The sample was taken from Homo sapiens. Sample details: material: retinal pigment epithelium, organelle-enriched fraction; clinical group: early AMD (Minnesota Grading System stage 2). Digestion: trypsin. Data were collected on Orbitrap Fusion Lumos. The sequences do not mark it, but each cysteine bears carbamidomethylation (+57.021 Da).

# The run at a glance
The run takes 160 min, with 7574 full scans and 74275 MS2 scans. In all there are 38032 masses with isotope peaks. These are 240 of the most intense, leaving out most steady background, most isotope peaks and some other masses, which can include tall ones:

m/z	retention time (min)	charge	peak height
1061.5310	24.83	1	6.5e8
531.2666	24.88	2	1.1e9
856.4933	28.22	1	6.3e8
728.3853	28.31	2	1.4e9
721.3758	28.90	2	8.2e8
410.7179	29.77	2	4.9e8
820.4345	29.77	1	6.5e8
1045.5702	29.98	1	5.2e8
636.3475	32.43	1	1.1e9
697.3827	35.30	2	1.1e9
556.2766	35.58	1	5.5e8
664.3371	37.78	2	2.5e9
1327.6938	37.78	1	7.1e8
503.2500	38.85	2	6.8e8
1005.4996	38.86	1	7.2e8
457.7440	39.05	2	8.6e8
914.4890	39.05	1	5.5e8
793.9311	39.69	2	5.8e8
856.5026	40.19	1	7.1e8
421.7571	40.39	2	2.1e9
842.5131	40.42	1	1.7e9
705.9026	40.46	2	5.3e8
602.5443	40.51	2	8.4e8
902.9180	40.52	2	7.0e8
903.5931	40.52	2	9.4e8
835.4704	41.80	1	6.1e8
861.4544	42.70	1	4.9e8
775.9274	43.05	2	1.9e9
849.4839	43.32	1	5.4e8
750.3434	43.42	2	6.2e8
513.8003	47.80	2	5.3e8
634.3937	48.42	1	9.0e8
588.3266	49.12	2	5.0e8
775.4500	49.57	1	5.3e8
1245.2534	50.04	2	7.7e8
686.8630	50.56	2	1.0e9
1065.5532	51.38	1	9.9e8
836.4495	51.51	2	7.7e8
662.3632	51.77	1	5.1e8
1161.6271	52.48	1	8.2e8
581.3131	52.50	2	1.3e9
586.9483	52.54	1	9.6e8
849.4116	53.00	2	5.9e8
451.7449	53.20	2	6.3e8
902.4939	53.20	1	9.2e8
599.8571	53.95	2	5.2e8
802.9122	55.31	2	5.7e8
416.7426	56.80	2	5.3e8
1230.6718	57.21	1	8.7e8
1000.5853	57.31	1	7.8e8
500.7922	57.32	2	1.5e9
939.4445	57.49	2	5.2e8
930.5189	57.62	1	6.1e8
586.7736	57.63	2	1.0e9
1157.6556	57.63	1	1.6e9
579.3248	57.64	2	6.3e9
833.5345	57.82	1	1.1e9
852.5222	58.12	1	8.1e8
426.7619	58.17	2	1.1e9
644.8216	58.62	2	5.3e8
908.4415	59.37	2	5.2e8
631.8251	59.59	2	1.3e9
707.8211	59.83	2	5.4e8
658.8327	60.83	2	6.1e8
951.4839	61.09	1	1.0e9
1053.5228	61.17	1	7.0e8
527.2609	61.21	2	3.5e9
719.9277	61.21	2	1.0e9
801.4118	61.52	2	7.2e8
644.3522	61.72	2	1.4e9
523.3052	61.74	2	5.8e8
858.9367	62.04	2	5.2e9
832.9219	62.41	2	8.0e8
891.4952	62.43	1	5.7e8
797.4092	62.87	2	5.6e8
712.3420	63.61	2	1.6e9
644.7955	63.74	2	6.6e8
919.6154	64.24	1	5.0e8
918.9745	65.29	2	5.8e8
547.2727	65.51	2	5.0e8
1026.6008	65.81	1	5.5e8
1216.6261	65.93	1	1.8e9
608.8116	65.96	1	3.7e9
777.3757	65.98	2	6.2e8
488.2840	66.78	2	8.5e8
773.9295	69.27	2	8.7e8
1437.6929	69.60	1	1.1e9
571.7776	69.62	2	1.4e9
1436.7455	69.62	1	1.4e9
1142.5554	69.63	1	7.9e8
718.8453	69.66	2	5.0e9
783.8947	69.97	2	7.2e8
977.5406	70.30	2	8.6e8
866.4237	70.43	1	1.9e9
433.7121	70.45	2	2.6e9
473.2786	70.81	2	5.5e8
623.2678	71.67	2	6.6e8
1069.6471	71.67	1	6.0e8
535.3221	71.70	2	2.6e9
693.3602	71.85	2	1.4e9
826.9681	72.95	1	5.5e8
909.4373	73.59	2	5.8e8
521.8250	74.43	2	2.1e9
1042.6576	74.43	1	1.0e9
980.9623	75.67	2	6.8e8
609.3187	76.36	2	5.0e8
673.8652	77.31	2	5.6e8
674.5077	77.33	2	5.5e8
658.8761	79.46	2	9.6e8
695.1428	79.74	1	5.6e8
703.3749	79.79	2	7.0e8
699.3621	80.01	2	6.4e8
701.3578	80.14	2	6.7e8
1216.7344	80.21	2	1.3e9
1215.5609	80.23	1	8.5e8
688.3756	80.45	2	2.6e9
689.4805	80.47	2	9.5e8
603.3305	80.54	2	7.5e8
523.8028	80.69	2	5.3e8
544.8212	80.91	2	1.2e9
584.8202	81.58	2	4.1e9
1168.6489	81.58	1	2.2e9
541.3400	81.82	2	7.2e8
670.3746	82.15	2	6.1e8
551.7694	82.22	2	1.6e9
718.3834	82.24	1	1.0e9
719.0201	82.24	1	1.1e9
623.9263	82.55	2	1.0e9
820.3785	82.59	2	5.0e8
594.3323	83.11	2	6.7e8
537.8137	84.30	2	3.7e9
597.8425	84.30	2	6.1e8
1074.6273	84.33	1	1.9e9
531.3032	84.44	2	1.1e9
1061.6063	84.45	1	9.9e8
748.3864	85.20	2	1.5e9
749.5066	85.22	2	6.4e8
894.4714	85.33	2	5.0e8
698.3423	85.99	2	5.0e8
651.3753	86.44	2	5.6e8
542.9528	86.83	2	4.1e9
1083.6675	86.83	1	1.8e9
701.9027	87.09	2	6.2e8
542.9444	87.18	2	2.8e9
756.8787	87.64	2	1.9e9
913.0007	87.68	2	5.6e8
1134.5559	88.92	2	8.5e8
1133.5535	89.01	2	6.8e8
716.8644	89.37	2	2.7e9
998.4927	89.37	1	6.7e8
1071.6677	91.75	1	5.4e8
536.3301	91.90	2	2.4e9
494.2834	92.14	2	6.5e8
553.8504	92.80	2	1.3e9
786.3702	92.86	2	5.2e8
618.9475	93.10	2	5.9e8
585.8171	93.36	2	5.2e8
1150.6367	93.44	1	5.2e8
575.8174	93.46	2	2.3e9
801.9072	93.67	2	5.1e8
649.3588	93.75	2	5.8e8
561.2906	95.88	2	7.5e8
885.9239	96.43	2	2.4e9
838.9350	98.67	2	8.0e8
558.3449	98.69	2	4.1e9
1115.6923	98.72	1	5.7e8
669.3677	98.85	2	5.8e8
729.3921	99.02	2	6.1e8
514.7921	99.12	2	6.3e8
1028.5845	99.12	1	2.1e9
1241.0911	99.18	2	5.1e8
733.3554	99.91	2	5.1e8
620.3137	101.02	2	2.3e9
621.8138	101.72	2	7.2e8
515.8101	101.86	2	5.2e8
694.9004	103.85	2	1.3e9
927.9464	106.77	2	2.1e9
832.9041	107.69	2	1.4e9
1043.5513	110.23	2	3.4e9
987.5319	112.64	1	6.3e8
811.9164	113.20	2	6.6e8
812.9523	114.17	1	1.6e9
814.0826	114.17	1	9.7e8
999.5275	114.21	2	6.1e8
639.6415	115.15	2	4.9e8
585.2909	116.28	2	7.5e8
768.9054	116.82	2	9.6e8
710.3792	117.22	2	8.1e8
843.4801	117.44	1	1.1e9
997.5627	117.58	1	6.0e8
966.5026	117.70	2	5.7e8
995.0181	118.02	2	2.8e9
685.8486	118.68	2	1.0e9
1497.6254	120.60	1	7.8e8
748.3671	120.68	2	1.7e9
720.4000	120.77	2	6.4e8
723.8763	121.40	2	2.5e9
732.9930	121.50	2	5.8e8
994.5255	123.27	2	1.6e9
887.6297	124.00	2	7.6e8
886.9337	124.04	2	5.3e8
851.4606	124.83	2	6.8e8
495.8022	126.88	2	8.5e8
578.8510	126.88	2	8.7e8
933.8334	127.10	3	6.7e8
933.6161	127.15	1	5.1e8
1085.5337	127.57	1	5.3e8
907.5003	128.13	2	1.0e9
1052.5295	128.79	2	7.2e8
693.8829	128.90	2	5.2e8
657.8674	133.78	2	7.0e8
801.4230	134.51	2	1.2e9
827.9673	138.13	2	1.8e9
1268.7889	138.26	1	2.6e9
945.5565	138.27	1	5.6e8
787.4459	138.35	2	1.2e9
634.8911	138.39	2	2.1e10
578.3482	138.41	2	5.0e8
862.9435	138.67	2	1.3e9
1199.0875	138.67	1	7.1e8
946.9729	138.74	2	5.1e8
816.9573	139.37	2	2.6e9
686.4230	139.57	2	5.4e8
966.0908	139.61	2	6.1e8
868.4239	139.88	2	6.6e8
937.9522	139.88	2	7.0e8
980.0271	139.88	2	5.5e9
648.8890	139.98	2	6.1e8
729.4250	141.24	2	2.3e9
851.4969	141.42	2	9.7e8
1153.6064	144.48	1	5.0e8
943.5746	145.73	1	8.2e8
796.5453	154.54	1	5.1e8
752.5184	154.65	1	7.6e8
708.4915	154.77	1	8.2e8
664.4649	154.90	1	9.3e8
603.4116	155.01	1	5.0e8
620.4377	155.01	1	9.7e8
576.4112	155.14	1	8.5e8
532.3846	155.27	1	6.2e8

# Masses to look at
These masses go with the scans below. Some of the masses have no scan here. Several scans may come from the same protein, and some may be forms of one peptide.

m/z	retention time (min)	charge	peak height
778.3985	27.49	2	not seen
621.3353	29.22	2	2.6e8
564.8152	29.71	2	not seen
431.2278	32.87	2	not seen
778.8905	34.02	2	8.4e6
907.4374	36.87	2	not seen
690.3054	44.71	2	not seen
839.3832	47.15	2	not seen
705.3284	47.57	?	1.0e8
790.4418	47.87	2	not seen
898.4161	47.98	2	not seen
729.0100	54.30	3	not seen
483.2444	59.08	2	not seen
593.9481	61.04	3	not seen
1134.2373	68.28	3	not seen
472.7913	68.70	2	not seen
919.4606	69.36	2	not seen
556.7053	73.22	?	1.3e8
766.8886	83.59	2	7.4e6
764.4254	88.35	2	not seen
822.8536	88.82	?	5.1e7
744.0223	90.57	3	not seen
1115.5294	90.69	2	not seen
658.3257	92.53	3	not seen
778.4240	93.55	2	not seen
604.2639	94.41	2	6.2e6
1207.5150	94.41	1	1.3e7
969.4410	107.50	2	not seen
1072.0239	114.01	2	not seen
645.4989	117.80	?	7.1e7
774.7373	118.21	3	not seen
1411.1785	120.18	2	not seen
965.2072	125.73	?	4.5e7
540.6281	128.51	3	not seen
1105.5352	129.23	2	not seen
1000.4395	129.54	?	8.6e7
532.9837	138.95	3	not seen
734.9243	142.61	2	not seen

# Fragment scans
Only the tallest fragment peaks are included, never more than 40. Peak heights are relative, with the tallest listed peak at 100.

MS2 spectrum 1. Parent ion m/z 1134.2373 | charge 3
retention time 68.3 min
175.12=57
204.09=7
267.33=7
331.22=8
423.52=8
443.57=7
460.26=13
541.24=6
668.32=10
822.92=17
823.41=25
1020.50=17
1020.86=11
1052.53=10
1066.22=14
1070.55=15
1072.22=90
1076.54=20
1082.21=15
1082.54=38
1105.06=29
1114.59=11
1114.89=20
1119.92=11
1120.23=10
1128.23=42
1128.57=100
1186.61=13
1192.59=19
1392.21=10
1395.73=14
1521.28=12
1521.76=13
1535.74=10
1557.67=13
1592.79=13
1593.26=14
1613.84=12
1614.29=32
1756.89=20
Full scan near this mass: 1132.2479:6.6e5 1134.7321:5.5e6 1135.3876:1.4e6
Candidates, best first:
1. ADFREPNAEVPRPIPHIGPDYIPTEEERR [60%]
Source protein: OCIA domain-containing protein 1 (OCIAD1, Q9NX40), if the peptide is right
Matched peaks: y1 = 175.12; y2 = 331.22; y3 = 460.26; y27 3+ = 1072.22; b20 2+ = 1105.06; parent-H2O 3+ = 1128.23; parent-NH3 3+ = 1128.57; y9 = 1192.59; b27 2+ = 1535.74; b14 = 1592.79

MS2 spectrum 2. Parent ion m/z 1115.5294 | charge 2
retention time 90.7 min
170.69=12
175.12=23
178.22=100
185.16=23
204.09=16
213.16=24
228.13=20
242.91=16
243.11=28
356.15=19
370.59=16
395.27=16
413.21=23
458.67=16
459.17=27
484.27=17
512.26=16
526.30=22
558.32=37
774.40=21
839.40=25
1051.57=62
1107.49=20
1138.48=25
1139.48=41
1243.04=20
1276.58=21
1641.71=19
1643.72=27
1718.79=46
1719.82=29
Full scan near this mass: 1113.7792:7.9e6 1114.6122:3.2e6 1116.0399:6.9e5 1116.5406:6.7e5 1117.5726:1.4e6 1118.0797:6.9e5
Candidates, best first:
1. LNFHPDQEDQFFSLVHEK [60%]
Source protein: FAST kinase domain-containing protein 4 (TBRG4, Q969Z0), if the peptide is right
Matched peaks: b2 = 228.13; y3 = 413.21; a4 = 484.27; b4 = 512.26; b14 = 1718.79

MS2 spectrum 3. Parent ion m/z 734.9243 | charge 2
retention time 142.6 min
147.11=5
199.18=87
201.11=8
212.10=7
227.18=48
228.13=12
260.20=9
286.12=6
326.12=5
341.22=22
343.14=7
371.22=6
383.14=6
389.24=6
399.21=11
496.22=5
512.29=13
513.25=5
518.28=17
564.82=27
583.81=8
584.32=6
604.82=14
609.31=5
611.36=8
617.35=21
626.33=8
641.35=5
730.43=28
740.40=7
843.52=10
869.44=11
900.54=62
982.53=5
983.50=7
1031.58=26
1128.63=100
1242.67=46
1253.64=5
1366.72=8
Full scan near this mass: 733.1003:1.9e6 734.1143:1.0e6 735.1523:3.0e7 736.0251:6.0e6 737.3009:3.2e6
Candidates, best first:
1. IINPMGLLVEELK [99%]
Source protein: Large ribosomal subunit protein mL44 (MRPL44, Q9H9J2)
Matched peaks: y1 = 147.11; a2 = 199.18; internal NP = 212.10; b2 = 227.18; internal IN = 228.13; y2 = 260.20; internal PMG = 286.12; b3 = 341.22; internal NPM = 343.14; y3 = 389.24; internal PMGL = 399.21; internal PMGLL = 512.29; y4 = 518.28; y10 2+ = 564.82; b6-NH3 = 609.31; internal PMGLLV = 611.36; y5 = 617.35; b6 = 626.33; y6 = 730.43; y7 = 843.52; y8 = 900.54; y9 = 1031.58; y10 = 1128.63; y11 = 1242.67

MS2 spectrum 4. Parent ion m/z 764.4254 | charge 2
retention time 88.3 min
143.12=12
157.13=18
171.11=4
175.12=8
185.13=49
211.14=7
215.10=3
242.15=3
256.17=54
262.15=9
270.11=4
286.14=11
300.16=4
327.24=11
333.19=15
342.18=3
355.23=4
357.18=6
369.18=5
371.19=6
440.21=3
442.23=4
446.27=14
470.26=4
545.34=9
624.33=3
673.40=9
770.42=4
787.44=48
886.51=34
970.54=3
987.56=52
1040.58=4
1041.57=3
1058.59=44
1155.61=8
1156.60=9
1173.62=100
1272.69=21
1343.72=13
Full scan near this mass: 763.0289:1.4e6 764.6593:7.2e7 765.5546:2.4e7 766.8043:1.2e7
Candidates, best first:
1. LAAVDATVNQVLASR [99%]
Source protein: Protein disulfide-isomerase A6 (PDIA6, Q15084)
Matched peaks: internal AV-CO = 143.12; a2 = 157.13; internal AV = 171.11; y1 = 175.12; b2 = 185.13; internal VD = 215.10; internal AAV = 242.15; b3 = 256.17; y2 = 262.15; internal AVD = 286.14; a4 = 327.24; y3 = 333.19; internal VNQ = 342.18; b4 = 355.23; internal AAVD = 357.18; y4 = 446.27; b5 = 470.26; y5 = 545.34; b7-H2O = 624.33; y6 = 673.40; y7-NH3 = 770.42; y7 = 787.44; y8 = 886.51; y9-NH3 = 970.54; y9 = 987.56; y10-H2O = 1040.58; y10-NH3 = 1041.57; y10 = 1058.59; y11-H2O = 1155.61; y11-NH3 = 1156.60; y11 = 1173.62; y12 = 1272.69; y13 = 1343.72

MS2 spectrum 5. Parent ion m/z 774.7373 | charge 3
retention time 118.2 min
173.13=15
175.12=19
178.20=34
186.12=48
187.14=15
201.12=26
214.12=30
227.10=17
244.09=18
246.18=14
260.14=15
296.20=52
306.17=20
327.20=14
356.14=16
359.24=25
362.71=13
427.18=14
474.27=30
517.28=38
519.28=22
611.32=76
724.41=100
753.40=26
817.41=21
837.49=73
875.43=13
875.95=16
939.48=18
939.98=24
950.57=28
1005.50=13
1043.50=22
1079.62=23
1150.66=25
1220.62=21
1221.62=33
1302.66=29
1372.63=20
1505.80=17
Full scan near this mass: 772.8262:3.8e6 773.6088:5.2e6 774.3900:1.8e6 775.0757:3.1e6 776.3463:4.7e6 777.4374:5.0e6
Candidates, best first:
1. LSIMKDEPEEAELILHDALR [99%]
Source protein: Tetratricopeptide repeat protein 19, mitochondrial (TTC19, Q6DKK2)
Matched peaks: a2 = 173.13; y1 = 175.12; b2 = 201.12; internal EP = 227.10; internal MK = 260.14; b3-H2O = 296.20; y5 2+ = 306.17; internal EPE = 356.14; y3 = 359.24; y6 2+ = 362.71; internal PEEA = 427.18; y4 = 474.27; y5 = 611.32; y6 = 724.41; y13 2+ = 753.40; b7 = 817.41; y7 = 837.49; y15 2+ = 875.43; y16 2+ = 939.48; y16 2+ iso1 = 939.98; y8 = 950.57; b9 = 1043.50; y9 = 1079.62; y10 = 1150.66; b12 = 1372.63; y13 = 1505.80

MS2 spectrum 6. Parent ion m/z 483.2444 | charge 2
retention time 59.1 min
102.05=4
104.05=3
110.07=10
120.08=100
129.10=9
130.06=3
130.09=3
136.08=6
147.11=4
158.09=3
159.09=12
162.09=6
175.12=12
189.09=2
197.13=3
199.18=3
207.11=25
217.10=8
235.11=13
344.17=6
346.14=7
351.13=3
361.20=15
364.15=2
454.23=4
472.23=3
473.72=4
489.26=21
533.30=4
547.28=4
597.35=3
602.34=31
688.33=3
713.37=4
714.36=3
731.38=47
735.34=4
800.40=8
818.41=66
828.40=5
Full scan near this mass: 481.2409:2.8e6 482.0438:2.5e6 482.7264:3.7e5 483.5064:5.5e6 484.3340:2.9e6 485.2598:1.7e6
Candidates, best first:
1. FSELQWR [99%]
Source protein: Protein O-mannosyl-transferase 1 (POMT1, Q9Y6A1)
Matched peaks: E immonium = 102.05; F immonium = 120.08; y1-NH3 = 158.09; W immonium = 159.09; y1 = 175.12; a2 = 207.11; b2-H2O = 217.10; b2 = 235.11; y2-NH3 = 344.17; b3-H2O = 346.14; y2 = 361.20; b3 = 364.15; y3-NH3 = 472.23; y3 = 489.26; y4 = 602.34; y5-H2O = 713.37; y5-NH3 = 714.36; y5 = 731.38; y6-H2O = 800.40; y6 = 818.41

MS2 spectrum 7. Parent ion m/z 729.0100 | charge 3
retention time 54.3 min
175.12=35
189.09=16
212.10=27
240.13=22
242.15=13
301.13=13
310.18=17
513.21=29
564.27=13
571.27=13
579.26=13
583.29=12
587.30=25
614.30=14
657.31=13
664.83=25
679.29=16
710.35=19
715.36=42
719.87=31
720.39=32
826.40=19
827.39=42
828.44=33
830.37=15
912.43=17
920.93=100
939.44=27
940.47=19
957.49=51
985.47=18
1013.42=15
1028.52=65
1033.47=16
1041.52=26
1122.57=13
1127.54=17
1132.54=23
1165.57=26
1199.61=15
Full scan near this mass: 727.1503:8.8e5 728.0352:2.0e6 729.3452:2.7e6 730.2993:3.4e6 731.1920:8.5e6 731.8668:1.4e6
Candidates, best first:
1. SEKPNWDYHAEIQAFGHR [99%]
Source protein: Large ribosomal subunit protein mL44 (MRPL44, Q9H9J2)
Matched peaks: y1 = 175.12; a2 = 189.09; internal PN = 212.10; internal IQ = 242.15; internal NW = 301.13; internal PNWD = 513.21; b9 2+ = 579.26; y10 2+ = 583.29; y5 = 587.30; y11 2+ = 664.83; b11 2+ = 679.29; y6 = 715.36; b14-H2O 2+ = 826.40; y7 = 828.44; y15-NH3 2+ = 912.43; y15 2+ = 920.93; y8-NH3 = 940.47; y8 = 957.49; y9 = 1028.52; y10 = 1165.57

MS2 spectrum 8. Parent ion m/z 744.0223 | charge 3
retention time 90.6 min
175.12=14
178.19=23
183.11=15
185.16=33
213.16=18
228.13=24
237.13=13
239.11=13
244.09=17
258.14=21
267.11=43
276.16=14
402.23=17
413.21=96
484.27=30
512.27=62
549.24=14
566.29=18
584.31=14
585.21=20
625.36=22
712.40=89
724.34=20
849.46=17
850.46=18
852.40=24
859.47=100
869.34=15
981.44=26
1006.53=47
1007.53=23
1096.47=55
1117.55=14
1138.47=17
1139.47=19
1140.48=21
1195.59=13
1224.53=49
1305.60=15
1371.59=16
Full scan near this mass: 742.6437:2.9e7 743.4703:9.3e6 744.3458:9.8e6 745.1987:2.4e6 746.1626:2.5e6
Candidates, best first:
1. LNFHPDQEDQFFSLVHEK [99%]
Source protein: FAST kinase domain-containing protein 4 (TBRG4, Q969Z0)
Matched peaks: internal LV-CO = 185.16; internal LV = 213.16; b2 = 228.13; internal VH = 237.13; internal HE-CO = 239.11; internal DQ = 244.09; y2-H2O = 258.14; internal HE = 267.11; y2 = 276.16; y3 = 413.21; internal PDQED = 585.21; y5 = 625.36; y6 = 712.40; b6 = 724.34; b7 = 852.40; y7 = 859.47; b8 = 981.44; y8 = 1006.53; b9 = 1096.47; b10 = 1224.53; b11 = 1371.59

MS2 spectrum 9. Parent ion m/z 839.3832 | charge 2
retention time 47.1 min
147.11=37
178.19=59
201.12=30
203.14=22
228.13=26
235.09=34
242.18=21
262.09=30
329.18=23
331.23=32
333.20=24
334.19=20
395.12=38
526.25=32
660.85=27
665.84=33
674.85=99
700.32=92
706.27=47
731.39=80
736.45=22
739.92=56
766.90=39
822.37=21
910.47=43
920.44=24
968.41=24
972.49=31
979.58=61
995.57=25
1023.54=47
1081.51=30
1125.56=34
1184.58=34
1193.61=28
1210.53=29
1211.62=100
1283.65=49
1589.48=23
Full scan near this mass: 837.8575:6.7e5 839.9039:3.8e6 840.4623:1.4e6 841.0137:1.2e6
Candidates, best first:
1. GAVTSEALKDPDVCTD [90%]
Source protein: Large ribosomal subunit protein mL54 (MRPL54, Q6P161)
Matched peaks: b3 = 228.13; y2 = 235.09; b4 = 329.18; y3 = 395.12; y6 = 706.27; b10 = 972.49; b12 = 1184.58; b13 = 1283.65

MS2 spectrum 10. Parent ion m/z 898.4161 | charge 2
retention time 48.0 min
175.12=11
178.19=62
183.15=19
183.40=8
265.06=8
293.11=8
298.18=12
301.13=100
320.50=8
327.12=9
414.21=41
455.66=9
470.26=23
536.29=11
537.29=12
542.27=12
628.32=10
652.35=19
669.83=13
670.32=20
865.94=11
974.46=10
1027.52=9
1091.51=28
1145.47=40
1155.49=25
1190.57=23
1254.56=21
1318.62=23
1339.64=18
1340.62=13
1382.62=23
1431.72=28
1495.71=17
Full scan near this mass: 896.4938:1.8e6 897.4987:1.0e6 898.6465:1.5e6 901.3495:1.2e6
Candidates, best first:
1. YHIQVCTTTPCM[Oxidation]LR [90%]
Source protein: NADH dehydrogenase [ubiquinone] flavoprotein 2, mitochondrial (NDUFV2, P19404)
Matched peaks: y1 = 175.12; b2 = 301.13; b3 = 414.21; b4 = 542.27; y5-CH4SO = 628.32; y9 = 1155.49; y10-CH4SO = 1190.57; y10 = 1254.56; y11-CH4SO = 1318.62; y11 = 1382.62; y12 = 1495.71

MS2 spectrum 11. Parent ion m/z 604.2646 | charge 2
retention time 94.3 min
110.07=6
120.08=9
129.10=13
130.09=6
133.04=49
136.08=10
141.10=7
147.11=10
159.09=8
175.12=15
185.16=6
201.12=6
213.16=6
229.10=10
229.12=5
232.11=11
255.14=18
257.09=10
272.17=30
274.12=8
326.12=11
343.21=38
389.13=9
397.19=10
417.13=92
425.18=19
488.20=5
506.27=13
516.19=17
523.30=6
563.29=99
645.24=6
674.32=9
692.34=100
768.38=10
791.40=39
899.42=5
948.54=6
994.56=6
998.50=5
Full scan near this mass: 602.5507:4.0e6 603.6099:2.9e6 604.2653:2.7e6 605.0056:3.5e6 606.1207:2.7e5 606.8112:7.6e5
Candidates, best first:
1. EQEEEMREK [85%]
Source protein: Isoform 1 of Golgin subfamily A member 6-like protein 2 (GOLGA6L2, Q8N9W4-1)
Matched peaks: y1-H2O = 129.10; y1-NH3 = 130.09; y1 = 147.11; b4 = 516.19; y4 = 563.29; b5 = 645.24; y5-H2O = 674.32; y5 = 692.34

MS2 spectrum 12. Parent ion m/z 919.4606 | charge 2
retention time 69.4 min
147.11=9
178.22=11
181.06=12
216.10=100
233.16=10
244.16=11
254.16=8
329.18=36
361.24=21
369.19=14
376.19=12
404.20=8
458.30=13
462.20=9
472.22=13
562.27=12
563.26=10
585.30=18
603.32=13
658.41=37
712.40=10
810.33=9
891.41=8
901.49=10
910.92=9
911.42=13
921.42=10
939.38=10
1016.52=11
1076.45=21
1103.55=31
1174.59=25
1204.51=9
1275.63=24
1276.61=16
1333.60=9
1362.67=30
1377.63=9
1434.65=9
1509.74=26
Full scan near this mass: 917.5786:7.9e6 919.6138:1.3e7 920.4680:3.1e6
Candidates, best first:
1. SQIFSTASDN[Deamidated]QPTVTIK [75%]
2. SQIFSTASDNQ[Deamidated]PTVTIK [25%]
Positional isomers that this scan does not fully resolve.
Source protein: Endoplasmic reticulum chaperone BiP (HSPA5, P11021)
Matched peaks, taking the likeliest candidate: y1 = 147.11; b2 = 216.10; b3 = 329.18; y3 = 361.24; y6 = 658.41; y8 = 901.49; y9 = 1016.52; y10 = 1103.55; y11 = 1174.59; y13 = 1362.67; y14 = 1509.74

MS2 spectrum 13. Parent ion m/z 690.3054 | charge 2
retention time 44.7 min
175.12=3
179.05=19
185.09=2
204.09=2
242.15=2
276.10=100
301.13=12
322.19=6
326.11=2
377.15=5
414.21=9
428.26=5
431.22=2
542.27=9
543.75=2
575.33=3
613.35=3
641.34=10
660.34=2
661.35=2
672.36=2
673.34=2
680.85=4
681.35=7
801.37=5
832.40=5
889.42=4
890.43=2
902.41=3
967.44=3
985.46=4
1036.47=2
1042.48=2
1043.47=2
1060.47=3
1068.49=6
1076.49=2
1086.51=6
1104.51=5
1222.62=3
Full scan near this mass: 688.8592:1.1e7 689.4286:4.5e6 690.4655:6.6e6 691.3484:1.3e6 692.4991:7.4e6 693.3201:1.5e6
Relative to scan 10, this peptide measures about 416.22 Da lighter. The peaks in common include that scan's b2, b3 and b4.
Candidates, best first:
1. YHIQVCTTTPC [99%]
Source protein: NADH dehydrogenase [ubiquinone] flavoprotein 2, mitochondrial (NDUFV2, P19404)
Matched peaks: y1 = 179.05; internal IQ = 242.15; y2 = 276.10; b2 = 301.13; y3 = 377.15; b3 = 414.21; b4 = 542.27; b9-H2O 2+ = 543.75; a5 = 613.35; b5 = 641.34; b6 = 801.37; b7 = 902.41; b8-H2O = 985.46; b9-H2O = 1086.51; b9 = 1104.51

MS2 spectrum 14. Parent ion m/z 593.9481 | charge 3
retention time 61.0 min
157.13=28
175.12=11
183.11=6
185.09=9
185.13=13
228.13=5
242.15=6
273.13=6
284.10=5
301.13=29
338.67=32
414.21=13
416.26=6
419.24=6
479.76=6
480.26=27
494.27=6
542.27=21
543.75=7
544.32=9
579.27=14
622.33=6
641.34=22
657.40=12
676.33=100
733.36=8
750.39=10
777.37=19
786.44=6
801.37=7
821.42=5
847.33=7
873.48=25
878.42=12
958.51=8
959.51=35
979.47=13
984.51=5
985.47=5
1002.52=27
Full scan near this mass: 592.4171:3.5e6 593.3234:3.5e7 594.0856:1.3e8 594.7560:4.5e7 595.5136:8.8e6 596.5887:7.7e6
Compared with scan 10, this peptide measures about 16.00 Da lighter. Shared peaks include scan 10's b2, b3, b4 and y1.
Candidates, best first:
1. YHIQVCTTTPCMLR [99%]
Source protein: NADH dehydrogenase [ubiquinone] flavoprotein 2, mitochondrial (NDUFV2, P19404)
Matched peaks: y1 = 175.12; internal QV = 228.13; internal IQ = 242.15; a2 = 273.13; b2 = 301.13; y5 2+ = 338.67; b3 = 414.21; y3 = 419.24; b4 = 542.27; b9-H2O 2+ = 543.75; y4 = 579.27; b5 = 641.34; y5 = 676.33; y6 = 777.37; b6 = 801.37; y7 = 878.42; y8 = 979.47
Probable co-eluting peptide: VDATEESDLAQQYGVR [z=3] - y4 = 494.27; y5 = 622.33; y6 = 750.39; y7 = 821.42; b8 = 847.33

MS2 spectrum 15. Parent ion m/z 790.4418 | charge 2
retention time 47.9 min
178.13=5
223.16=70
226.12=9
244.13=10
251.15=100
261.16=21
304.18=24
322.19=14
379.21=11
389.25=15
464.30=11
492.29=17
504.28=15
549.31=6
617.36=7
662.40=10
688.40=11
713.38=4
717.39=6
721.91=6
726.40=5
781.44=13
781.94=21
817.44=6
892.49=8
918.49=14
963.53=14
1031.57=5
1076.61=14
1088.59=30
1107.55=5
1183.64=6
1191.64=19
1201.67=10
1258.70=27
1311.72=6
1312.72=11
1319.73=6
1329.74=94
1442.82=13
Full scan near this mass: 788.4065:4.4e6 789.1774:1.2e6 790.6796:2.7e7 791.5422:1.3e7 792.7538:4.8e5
Candidates, best first:
1. HLAGLGLTEAIDKNK [99%]
Source protein: Serpin H1 (SERPINH1, P50454)
Matched peaks: a2 = 223.16; y2-NH3 = 244.13; b2 = 251.15; y2 = 261.16; b3-H2O = 304.18; b3 = 322.19; b4 = 379.21; y3 = 389.25; a5 = 464.30; b5 = 492.29; y4 = 504.28; b6 = 549.31; y5 = 617.36; b7 = 662.40; y6 = 688.40; b14 2+ = 717.39; y14 2+ = 721.91; parent-H2O 2+ = 781.44; parent-NH3 2+ = 781.94; y7 = 817.44; b9 = 892.49; y8 = 918.49; b10 = 963.53; y9 = 1031.57; b11 = 1076.61; y10 = 1088.59; b12 = 1191.64; y11 = 1201.67; y12 = 1258.70; y13-H2O = 1311.72; y13-NH3 = 1312.72; b13 = 1319.73; y13 = 1329.74; y14 = 1442.82

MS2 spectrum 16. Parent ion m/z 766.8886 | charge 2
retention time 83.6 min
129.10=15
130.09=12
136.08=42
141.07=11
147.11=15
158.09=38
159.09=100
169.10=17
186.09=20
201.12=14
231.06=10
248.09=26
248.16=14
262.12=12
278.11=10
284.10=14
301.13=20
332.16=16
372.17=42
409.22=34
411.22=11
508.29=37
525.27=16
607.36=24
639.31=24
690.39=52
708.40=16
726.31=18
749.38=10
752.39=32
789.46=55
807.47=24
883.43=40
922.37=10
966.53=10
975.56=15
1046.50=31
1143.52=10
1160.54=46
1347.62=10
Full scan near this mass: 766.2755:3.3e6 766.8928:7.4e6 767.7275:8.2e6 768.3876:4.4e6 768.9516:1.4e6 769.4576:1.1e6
Candidates, best first:
1. VTHAVVTVPAYFND [99%]
Source protein: Endoplasmic reticulum chaperone BiP (HSPA5, P11021)
Matched peaks: Y immonium = 136.08; b2 = 201.12; y2-NH3 = 231.06; y2 = 248.09; internal PAY = 332.16; b4 = 409.22; b5 = 508.29; b6 = 607.36; b7-H2O = 690.39; b7 = 708.40; y6 = 726.31; b8-H2O = 789.46; b8 = 807.47; b10 = 975.56

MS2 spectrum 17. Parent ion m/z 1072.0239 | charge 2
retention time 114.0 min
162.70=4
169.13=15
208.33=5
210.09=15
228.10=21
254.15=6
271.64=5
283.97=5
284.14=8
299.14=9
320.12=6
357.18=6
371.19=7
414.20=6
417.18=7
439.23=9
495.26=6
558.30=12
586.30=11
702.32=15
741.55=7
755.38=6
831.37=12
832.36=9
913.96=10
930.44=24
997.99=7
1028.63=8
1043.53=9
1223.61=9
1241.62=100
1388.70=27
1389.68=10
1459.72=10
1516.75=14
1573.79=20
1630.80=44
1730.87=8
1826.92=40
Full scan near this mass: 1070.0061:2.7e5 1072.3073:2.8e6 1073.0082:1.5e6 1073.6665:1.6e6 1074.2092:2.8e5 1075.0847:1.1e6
Candidates, best first:
1. GSTAPVGGGAFPTIVEREPWD [99%]
Source protein: Protein disulfide-isomerase A6 (PDIA6, Q15084)
Matched peaks: b3-H2O = 228.10; internal PVG = 254.15; internal PW = 284.14; b4-H2O = 299.14; y2 = 320.12; internal STAP = 357.18; b5 = 414.20; y3 = 417.18; internal PVGGGA = 439.23; b6-H2O = 495.26; y5 = 702.32; b10 = 755.38; y6 = 831.37; y17 2+ = 913.96; y7 = 930.44; y8 = 1043.53; y10-H2O = 1223.61; y10 = 1241.62; y11 = 1388.70; y12 = 1459.72; y13 = 1516.75; y14 = 1573.79; y15 = 1630.80; y17 = 1826.92

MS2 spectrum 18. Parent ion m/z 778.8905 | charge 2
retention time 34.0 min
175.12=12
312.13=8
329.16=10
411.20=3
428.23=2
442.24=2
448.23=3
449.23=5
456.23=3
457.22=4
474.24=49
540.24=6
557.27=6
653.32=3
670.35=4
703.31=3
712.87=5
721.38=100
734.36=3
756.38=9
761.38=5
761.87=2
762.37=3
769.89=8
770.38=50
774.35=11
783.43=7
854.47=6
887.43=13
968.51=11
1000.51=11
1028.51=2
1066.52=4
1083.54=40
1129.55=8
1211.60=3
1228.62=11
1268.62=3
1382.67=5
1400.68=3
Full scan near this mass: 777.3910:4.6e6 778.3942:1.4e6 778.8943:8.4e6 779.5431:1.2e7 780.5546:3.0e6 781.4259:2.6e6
Candidates, best first:
1. N[Deamidated]GRVEIIANDQGNR [90%]
Source protein: Endoplasmic reticulum chaperone BiP (HSPA5, P11021)
Matched peaks: y1 = 175.12; b3-NH3 = 312.13; b3 = 329.16; b4-NH3 = 411.20; b4 = 428.23; internal GRVE = 442.24; y4-H2O = 456.23; y4-NH3 = 457.22; y4 = 474.24; b5-NH3 = 540.24; b5 = 557.27; b6-NH3 = 653.32; b6 = 670.35; y6 = 703.31; y13-NH3 2+ = 712.87; y13 2+ = 721.38; parent-H2O 2+ = 769.89; parent-NH3 2+ = 770.38; y7 = 774.35; b7 = 783.43; b8 = 854.47; y8 = 887.43; b9 = 968.51; y9 = 1000.51; b10-NH3 = 1066.52; b10 = 1083.54; y10 = 1129.55; b11 = 1211.60; y11 = 1228.62; b12 = 1268.62; b13 = 1382.67

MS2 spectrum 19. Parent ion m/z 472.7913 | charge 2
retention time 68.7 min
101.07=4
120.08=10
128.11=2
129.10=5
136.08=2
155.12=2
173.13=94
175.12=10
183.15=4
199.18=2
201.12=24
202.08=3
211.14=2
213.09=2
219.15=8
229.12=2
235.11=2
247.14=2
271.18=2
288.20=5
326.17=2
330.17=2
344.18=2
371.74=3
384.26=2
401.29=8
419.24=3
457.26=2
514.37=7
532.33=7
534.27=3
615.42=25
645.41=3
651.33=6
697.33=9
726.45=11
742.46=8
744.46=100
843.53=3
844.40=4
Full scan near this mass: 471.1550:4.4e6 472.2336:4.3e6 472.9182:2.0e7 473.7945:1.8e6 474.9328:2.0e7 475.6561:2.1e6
Candidates, best first:
1. TVETLLLR [99%]
Source protein: Complex I assembly factor ACAD9, mitochondrial (ACAD9, Q9H845)
Matched peaks: a2 = 173.13; y1 = 175.12; b2 = 201.12; internal VE = 229.12; y2-NH3 = 271.18; y2 = 288.20; internal ETL-H2O = 326.17; b3 = 330.17; internal ETL = 344.18; y3-NH3 = 384.26; y3 = 401.29; internal ETLL = 457.26; y4 = 514.37; y5 = 615.42; y6-H2O = 726.45; y6 = 744.46; y7 = 843.53

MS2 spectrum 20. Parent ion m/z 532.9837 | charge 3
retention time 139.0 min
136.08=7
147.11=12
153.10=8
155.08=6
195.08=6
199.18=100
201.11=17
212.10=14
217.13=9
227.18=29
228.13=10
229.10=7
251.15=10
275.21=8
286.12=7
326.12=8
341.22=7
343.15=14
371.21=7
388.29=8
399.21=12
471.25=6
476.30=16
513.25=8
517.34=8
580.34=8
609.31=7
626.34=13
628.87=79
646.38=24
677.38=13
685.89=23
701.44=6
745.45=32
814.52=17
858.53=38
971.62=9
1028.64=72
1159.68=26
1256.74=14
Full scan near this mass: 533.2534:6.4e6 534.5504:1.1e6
Compared with scan 3, the neutral mass is about 128.10 Da heavier. Shared peaks include that scan's b2, b3, b6 and y1. Shifted by that mass: scan 3's y2 to 388.29 (y3 here), y3 to 517.34 (y4 here), y4 to 646.38 (y5 here), y5 to 745.45 (y6 here), y6 to 858.53 (y7 here).
Candidates, best first:
1. IINPMGLLVEELKK [99%]
Source protein: Large ribosomal subunit protein mL44 (MRPL44, Q9H9J2)
Matched peaks: y1 = 147.11; a2 = 199.18; internal PM-CO = 201.11; internal NP = 212.10; b2 = 227.18; internal IN = 228.13; internal PM = 229.10; y2 = 275.21; internal PMG = 286.12; b3 = 341.22; internal NPM = 343.15; y3 = 388.29; internal PMGL = 399.21; internal LVEE = 471.25; y4 = 517.34; y10 2+ = 580.34; b6-NH3 = 609.31; b6 = 626.34; y11 2+ = 628.87; y5 = 646.38; y12-NH3 2+ = 677.38; y12 2+ = 685.89; y6 = 745.45; y7 = 858.53; y8 = 971.62; y9 = 1028.64; y10 = 1159.68; y11 = 1256.74

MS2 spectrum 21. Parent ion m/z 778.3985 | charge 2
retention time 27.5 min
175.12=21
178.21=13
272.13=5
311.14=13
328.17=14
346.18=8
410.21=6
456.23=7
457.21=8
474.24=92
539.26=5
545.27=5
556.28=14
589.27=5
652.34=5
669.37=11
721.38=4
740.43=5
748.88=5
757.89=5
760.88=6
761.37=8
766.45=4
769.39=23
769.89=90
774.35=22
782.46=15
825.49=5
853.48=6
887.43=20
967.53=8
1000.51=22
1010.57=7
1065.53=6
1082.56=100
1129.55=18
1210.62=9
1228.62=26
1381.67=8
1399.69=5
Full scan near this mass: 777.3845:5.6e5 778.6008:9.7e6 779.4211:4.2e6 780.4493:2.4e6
Against scan 18, the neutral mass is about 0.98 Da lighter. The peaks in common include that scan's y1, y4, y7, y8, y9, y10, y11 and y13 2+. Shifted by that mass: scan 18's b3 to 328.17, b5 to 556.28, b6 to 669.37, b7 to 782.46, b8 to 853.48.
Candidates, best first:
1. NGRVEIIANDQGNR [99%]
Source protein: Endoplasmic reticulum chaperone BiP (HSPA5, P11021)
Matched peaks: y1 = 175.12; y2-NH3 = 272.13; b3-NH3 = 311.14; b3 = 328.17; y3 = 346.18; b4-NH3 = 410.21; y4-NH3 = 457.21; y4 = 474.24; b5-NH3 = 539.26; b5 = 556.28; y5 = 589.27; b6-NH3 = 652.34; b6 = 669.37; y13 2+ = 721.38; parent-H2O 2+ = 769.39; parent-NH3 2+ = 769.89; y7 = 774.35; b7 = 782.46; a8 = 825.49; b8 = 853.48; y8 = 887.43; b9 = 967.53; y9 = 1000.51; b10-NH3 = 1065.53; b10 = 1082.56; y10 = 1129.55; b11 = 1210.62; y11 = 1228.62; b13 = 1381.67

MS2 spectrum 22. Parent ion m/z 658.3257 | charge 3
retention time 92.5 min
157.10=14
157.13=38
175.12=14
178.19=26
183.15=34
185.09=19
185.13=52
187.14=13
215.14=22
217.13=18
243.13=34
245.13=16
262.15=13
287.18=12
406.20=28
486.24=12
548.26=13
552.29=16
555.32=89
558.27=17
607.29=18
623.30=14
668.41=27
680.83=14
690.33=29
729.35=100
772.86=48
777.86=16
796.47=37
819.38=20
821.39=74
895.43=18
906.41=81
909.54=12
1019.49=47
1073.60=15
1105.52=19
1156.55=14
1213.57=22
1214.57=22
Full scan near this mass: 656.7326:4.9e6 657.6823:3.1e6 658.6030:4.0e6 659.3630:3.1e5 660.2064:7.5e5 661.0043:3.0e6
Candidates, best first:
1. LAFPSPFGHLSEGFSHSR [99%]
Source protein: Sequestosome-1 (SQSTM1, Q13501)
Matched peaks: internal PS-CO = 157.10; a2 = 157.13; y1 = 175.12; internal PS = 185.09; b2 = 185.13; internal FP-CO = 217.13; internal FP = 245.13; y2 = 262.15; y4 = 486.24; internal PFGHL = 552.29; y11 2+ = 607.29; y12 2+ = 680.83; y6 = 690.33; y13 2+ = 729.35; y14 2+ = 772.86; y7 = 819.38; y15 2+ = 821.39; y8 = 906.41; y9 = 1019.49; y10 = 1156.55; y11 = 1213.57; y11 iso1 = 1214.57

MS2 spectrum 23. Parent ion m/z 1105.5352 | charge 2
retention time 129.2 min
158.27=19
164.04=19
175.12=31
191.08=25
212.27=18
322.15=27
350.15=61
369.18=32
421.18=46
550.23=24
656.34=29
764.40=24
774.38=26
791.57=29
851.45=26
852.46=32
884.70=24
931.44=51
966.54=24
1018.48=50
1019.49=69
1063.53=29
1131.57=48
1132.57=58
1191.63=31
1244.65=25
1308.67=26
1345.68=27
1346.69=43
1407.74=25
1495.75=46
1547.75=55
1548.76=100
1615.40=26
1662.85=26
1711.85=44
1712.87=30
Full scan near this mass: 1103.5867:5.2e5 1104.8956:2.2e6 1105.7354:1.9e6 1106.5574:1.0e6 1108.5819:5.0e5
Candidates, best first:
1. YWAEISDTIISGTFHQWR [99%]
Source protein: Sigma non-opioid intracellular receptor 1 (SIGMAR1, Q99720)
Matched peaks: y1 = 175.12; a2 = 322.15; b2 = 350.15; b3 = 421.18; b4 = 550.23; y13 2+ = 774.38; y7 = 931.44; y8 = 1018.48; y9 = 1131.57; y9 iso1 = 1132.57; y10 = 1244.65; y11 = 1345.68; y11 iso1 = 1346.69; y13 = 1547.75; y13 iso1 = 1548.76

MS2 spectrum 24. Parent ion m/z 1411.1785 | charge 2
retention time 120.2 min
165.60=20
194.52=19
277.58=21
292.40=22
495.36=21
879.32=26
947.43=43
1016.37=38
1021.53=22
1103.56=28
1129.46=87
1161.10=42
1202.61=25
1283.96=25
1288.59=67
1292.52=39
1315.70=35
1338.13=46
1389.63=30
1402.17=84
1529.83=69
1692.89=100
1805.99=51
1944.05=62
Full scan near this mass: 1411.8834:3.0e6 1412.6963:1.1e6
Candidates, best first:
1. [Acetyl]-M[Oxidation]EFNPSDHPRASTIFLSKSQTDVR [60%]
Source protein: Cyclin-Y (CCNY, Q8ND76), if the peptide is right
Matched peaks: b7 = 879.32; b8 = 1016.37; parent-H2O 2+ = 1402.17; y16 = 1805.99

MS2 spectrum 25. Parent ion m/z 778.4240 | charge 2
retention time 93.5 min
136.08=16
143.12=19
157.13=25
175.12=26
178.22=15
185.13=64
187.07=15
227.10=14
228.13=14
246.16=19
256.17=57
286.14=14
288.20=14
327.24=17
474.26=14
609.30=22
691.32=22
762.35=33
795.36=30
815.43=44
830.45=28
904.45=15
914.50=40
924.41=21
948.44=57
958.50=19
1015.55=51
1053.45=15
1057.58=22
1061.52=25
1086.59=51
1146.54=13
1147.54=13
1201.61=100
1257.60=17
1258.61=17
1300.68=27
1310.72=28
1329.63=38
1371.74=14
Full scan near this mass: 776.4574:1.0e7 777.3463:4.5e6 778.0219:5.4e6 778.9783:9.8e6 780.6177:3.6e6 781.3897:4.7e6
Relative to scan 4, this peptide measures about 28.00 Da heavier. Recurring here: scan 4's b2, b3 and y1. Shifted by that mass: that scan's y4 to 474.26, y7 to 815.43, y8 to 914.50, y9 to 1015.55, y10 to 1086.59.
Candidates, best first:
1. LAAVDATVNQVLAS[Formyl]R [85%]
Source protein: Protein disulfide-isomerase A6 (PDIA6, Q15084)
Matched peaks: a2 = 157.13; y1 = 175.12; b2 = 185.13; internal DA = 187.07; internal QV = 228.13; b3 = 256.17; internal AVD = 286.14; y4 = 474.26; y7 = 815.43; y8 = 914.50; y9 = 1015.55; y10 = 1086.59; y11 = 1201.61; y12 = 1300.68

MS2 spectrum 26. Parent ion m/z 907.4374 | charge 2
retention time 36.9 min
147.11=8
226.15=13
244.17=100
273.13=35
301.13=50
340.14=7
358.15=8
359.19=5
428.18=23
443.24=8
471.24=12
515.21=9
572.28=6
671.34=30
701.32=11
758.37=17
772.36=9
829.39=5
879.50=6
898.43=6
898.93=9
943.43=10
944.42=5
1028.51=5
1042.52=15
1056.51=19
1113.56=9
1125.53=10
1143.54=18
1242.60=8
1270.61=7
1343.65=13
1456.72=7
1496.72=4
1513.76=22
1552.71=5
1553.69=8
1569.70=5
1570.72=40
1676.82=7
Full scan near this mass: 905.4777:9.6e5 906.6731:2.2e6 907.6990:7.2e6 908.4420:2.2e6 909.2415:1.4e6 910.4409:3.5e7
Candidates, best first:
1. HYGLTEAGNISPSQDPK [99%]
Source protein: Spermatogenesis-associated protein 20 (SPATA20, Q8TB22)
Matched peaks: y1 = 147.11; y2-H2O = 226.15; y2 = 244.17; a2 = 273.13; b2 = 301.13; b3-H2O = 340.14; b3 = 358.15; y3 = 359.19; internal PSQD = 428.18; a4 = 443.24; b4 = 471.24; b5 = 572.28; y6 = 671.34; b6 = 701.32; y7 = 758.37; b7 = 772.36; b8 = 829.39; parent-H2O 2+ = 898.43; parent-NH3 2+ = 898.93; b9 = 943.43; a10 = 1028.51; y10 = 1042.52; b10 = 1056.51; y11 = 1113.56; b11-H2O = 1125.53; b11 = 1143.54; y12 = 1242.60; y13 = 1343.65; y14 = 1456.72; y15-NH3 = 1496.72; y15 = 1513.76; b15-H2O = 1552.71; b15-NH3 = 1553.69; b15 = 1570.72; y16 = 1676.82

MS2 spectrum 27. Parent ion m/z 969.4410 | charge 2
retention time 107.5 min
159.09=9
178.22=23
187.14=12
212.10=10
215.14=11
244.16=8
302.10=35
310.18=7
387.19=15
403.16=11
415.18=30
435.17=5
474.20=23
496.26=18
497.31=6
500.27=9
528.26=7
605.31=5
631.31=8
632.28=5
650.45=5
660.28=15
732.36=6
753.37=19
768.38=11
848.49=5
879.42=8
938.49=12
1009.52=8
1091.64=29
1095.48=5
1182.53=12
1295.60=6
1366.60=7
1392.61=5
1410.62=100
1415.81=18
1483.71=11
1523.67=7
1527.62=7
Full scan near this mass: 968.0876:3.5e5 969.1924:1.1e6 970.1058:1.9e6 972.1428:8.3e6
Candidates, best first:
1. N[Deamidated]GEIIPMSSEFTPETER [95%]
Source protein: Protein phosphatase 1H (PPM1H, Q9ULR3)
Matched peaks: b3 = 302.10; a4 = 387.19; internal PMSS = 403.16; b4 = 415.18; a5 = 500.27; b5 = 528.26; y5 = 631.31; y6 = 732.36; y7 = 879.42; y9 = 1095.48; y10 = 1182.53; y12-H2O = 1392.61; y12 = 1410.62

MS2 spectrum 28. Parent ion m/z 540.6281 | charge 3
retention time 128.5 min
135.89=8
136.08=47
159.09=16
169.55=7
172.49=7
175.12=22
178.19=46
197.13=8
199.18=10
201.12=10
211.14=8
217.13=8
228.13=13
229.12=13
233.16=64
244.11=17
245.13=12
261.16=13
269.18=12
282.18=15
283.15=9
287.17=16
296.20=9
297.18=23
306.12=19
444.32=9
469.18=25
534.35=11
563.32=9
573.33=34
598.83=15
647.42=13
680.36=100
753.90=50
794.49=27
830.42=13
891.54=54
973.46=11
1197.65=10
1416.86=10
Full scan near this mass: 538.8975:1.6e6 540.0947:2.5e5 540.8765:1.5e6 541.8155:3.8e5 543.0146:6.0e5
Candidates, best first:
1. LFYAD[Dehydrated]HPFIFLVR [90%]
Source protein: Serpin H1 (SERPINH1, P50454)
Matched peaks: Y immonium = 136.08; y1 = 175.12; internal PF-CO = 217.13; a2 = 233.16; internal PF = 245.13; b2 = 261.16; internal AD[Dehydrated]H = 306.12; internal YAD[Dehydrated]H = 469.18; y9 2+ = 563.32; y10 2+ = 598.83; y5 = 647.42; y11 2+ = 680.36; y12 2+ = 753.90; y6 = 794.49; y7 = 891.54; b8 = 973.46

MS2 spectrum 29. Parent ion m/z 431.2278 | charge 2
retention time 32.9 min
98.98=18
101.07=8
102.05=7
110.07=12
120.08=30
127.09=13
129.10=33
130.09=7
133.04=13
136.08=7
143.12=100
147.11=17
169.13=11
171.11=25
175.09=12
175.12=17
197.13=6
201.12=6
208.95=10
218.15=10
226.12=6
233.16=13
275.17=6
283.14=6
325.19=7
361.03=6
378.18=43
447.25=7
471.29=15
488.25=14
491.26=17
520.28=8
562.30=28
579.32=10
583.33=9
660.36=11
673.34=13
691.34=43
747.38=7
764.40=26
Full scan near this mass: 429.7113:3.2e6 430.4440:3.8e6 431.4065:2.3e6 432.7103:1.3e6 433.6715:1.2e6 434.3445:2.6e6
Candidates, best first:
1. GLEAICAK [99%]
Source protein: Delta(24)-sterol reductase (DHCR24, Q15392)
Matched peaks: E immonium = 102.05; y1-H2O = 129.10; y1-NH3 = 130.09; C(cam) immonium = 133.04; a2 = 143.12; y1 = 147.11; b2 = 171.11; y2-NH3 = 201.12; y2 = 218.15; y3 = 378.18; y4 = 491.26; y5 = 562.30; y6-H2O = 673.34; y6 = 691.34

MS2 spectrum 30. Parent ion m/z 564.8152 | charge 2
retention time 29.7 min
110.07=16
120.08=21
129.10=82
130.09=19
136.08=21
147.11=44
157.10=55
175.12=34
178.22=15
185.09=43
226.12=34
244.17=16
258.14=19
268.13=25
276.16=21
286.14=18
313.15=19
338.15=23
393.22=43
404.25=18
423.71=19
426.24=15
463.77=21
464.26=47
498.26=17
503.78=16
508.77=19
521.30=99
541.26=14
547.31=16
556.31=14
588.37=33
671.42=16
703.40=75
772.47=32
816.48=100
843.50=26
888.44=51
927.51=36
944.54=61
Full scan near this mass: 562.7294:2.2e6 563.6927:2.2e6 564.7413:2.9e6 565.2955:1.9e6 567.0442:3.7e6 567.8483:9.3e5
Candidates, best first:
1. SPQLDALKEK [99%]
Source protein: Endoplasmic reticulum metallopeptidase 1 (ERMP1, Q7Z2K6)
Matched peaks: y1-H2O = 129.10; y1-NH3 = 130.09; y1 = 147.11; a2 = 157.10; b2 = 185.09; internal PQ = 226.12; y2-H2O = 258.14; y2 = 276.16; b3 = 313.15; y3 = 404.25; b4 = 426.24; y8-H2O 2+ = 463.77; y8-NH3 2+ = 464.26; y9 2+ = 521.30; b5 = 541.26; parent-NH3 2+ = 556.31; y5 = 588.37; y6 = 703.40; y7 = 816.48; y8-NH3 = 927.51; y8 = 944.54

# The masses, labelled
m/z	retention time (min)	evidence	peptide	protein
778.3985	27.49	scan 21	NGRVEIIANDQGNR	HSPA5
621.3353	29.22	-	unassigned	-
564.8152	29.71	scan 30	SPQLDALKEK	ERMP1
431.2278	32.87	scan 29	GLEAICAK	DHCR24
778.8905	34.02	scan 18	N[Deamidated]GRVEIIANDQGNR	HSPA5
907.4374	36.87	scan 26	HYGLTEAGNISPSQDPK	SPATA20
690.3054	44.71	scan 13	YHIQVCTTTPC	NDUFV2
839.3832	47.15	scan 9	GAVTSEALKDPDVCTD	MRPL54
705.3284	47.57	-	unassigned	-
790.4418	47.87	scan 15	HLAGLGLTEAIDKNK	SERPINH1
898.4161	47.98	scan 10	YHIQVCTTTPCM[Oxidation]LR	NDUFV2
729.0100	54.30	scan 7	SEKPNWDYHAEIQAFGHR	MRPL44
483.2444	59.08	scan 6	FSELQWR	POMT1
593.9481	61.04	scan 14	YHIQVCTTTPCMLR	NDUFV2
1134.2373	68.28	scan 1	ADFREPNAEVPRPIPHIGPDYIPTEEERR (uncertain)	OCIAD1, if the peptide is right
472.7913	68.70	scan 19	TVETLLLR	ACAD9
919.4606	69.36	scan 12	SQIFSTASDN[Deamidated]QPTVTIK (site uncertain)	HSPA5
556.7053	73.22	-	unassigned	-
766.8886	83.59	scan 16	VTHAVVTVPAYFND	HSPA5
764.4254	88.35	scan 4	LAAVDATVNQVLASR	PDIA6
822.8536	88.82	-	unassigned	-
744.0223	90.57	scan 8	LNFHPDQEDQFFSLVHEK	TBRG4
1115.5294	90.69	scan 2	LNFHPDQEDQFFSLVHEK (uncertain)	TBRG4, if the peptide is right
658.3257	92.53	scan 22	LAFPSPFGHLSEGFSHSR	SQSTM1
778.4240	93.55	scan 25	LAAVDATVNQVLAS[Formyl]R	PDIA6
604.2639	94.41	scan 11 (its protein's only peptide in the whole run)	EQEEEMREK	GOLGA6L2 (rests on one peptide)
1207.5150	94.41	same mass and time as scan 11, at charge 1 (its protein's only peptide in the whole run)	EQEEEMREK	GOLGA6L2 (rests on one peptide)
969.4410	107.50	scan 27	N[Deamidated]GEIIPMSSEFTPETER	PPM1H
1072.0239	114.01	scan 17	GSTAPVGGGAFPTIVEREPWD	PDIA6
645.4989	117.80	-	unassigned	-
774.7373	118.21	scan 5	LSIMKDEPEEAELILHDALR	TTC19
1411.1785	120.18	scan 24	[Acetyl]-M[Oxidation]EFNPSDHPRASTIFLSKSQTDVR (uncertain)	CCNY, if the peptide is right
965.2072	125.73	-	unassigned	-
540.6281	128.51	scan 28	LFYAD[Dehydrated]HPFIFLVR	SERPINH1
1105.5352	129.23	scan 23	YWAEISDTIISGTFHQWR	SIGMAR1
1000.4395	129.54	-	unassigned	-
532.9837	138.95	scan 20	IINPMGLLVEELKK	MRPL44
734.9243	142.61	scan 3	IINPMGLLVEELK	MRPL44

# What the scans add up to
- Scans 3, 7 and 20: 3 peptides of Large ribosomal subunit protein mL44 (MRPL44, Q9H9J2). These scans cover residues 61-78 and 234-247 of its 332 residues.
- Scans 4, 17 and 25: 2 peptides of Protein disulfide-isomerase A6 (PDIA6, Q15084). These scans cover residues 217-231 and 393-413 of its 440 residues.
- Scans 10, 13 and 14: 2 peptides of NADH dehydrogenase [ubiquinone] flavoprotein 2, mitochondrial (NDUFV2, P19404). These scans cover residues 130-143 of its 249 residues.
- Scans 12, 16, 18 and 21: 3 peptides of Endoplasmic reticulum chaperone BiP (HSPA5, P11021). These scans cover residues 47-60, 165-178 and 448-464 of its 654 residues.
- Scans 15 and 28: 2 peptides of Serpin H1 (SERPINH1, P50454). These scans cover residues 320-334 and 381-393 of its 418 residues.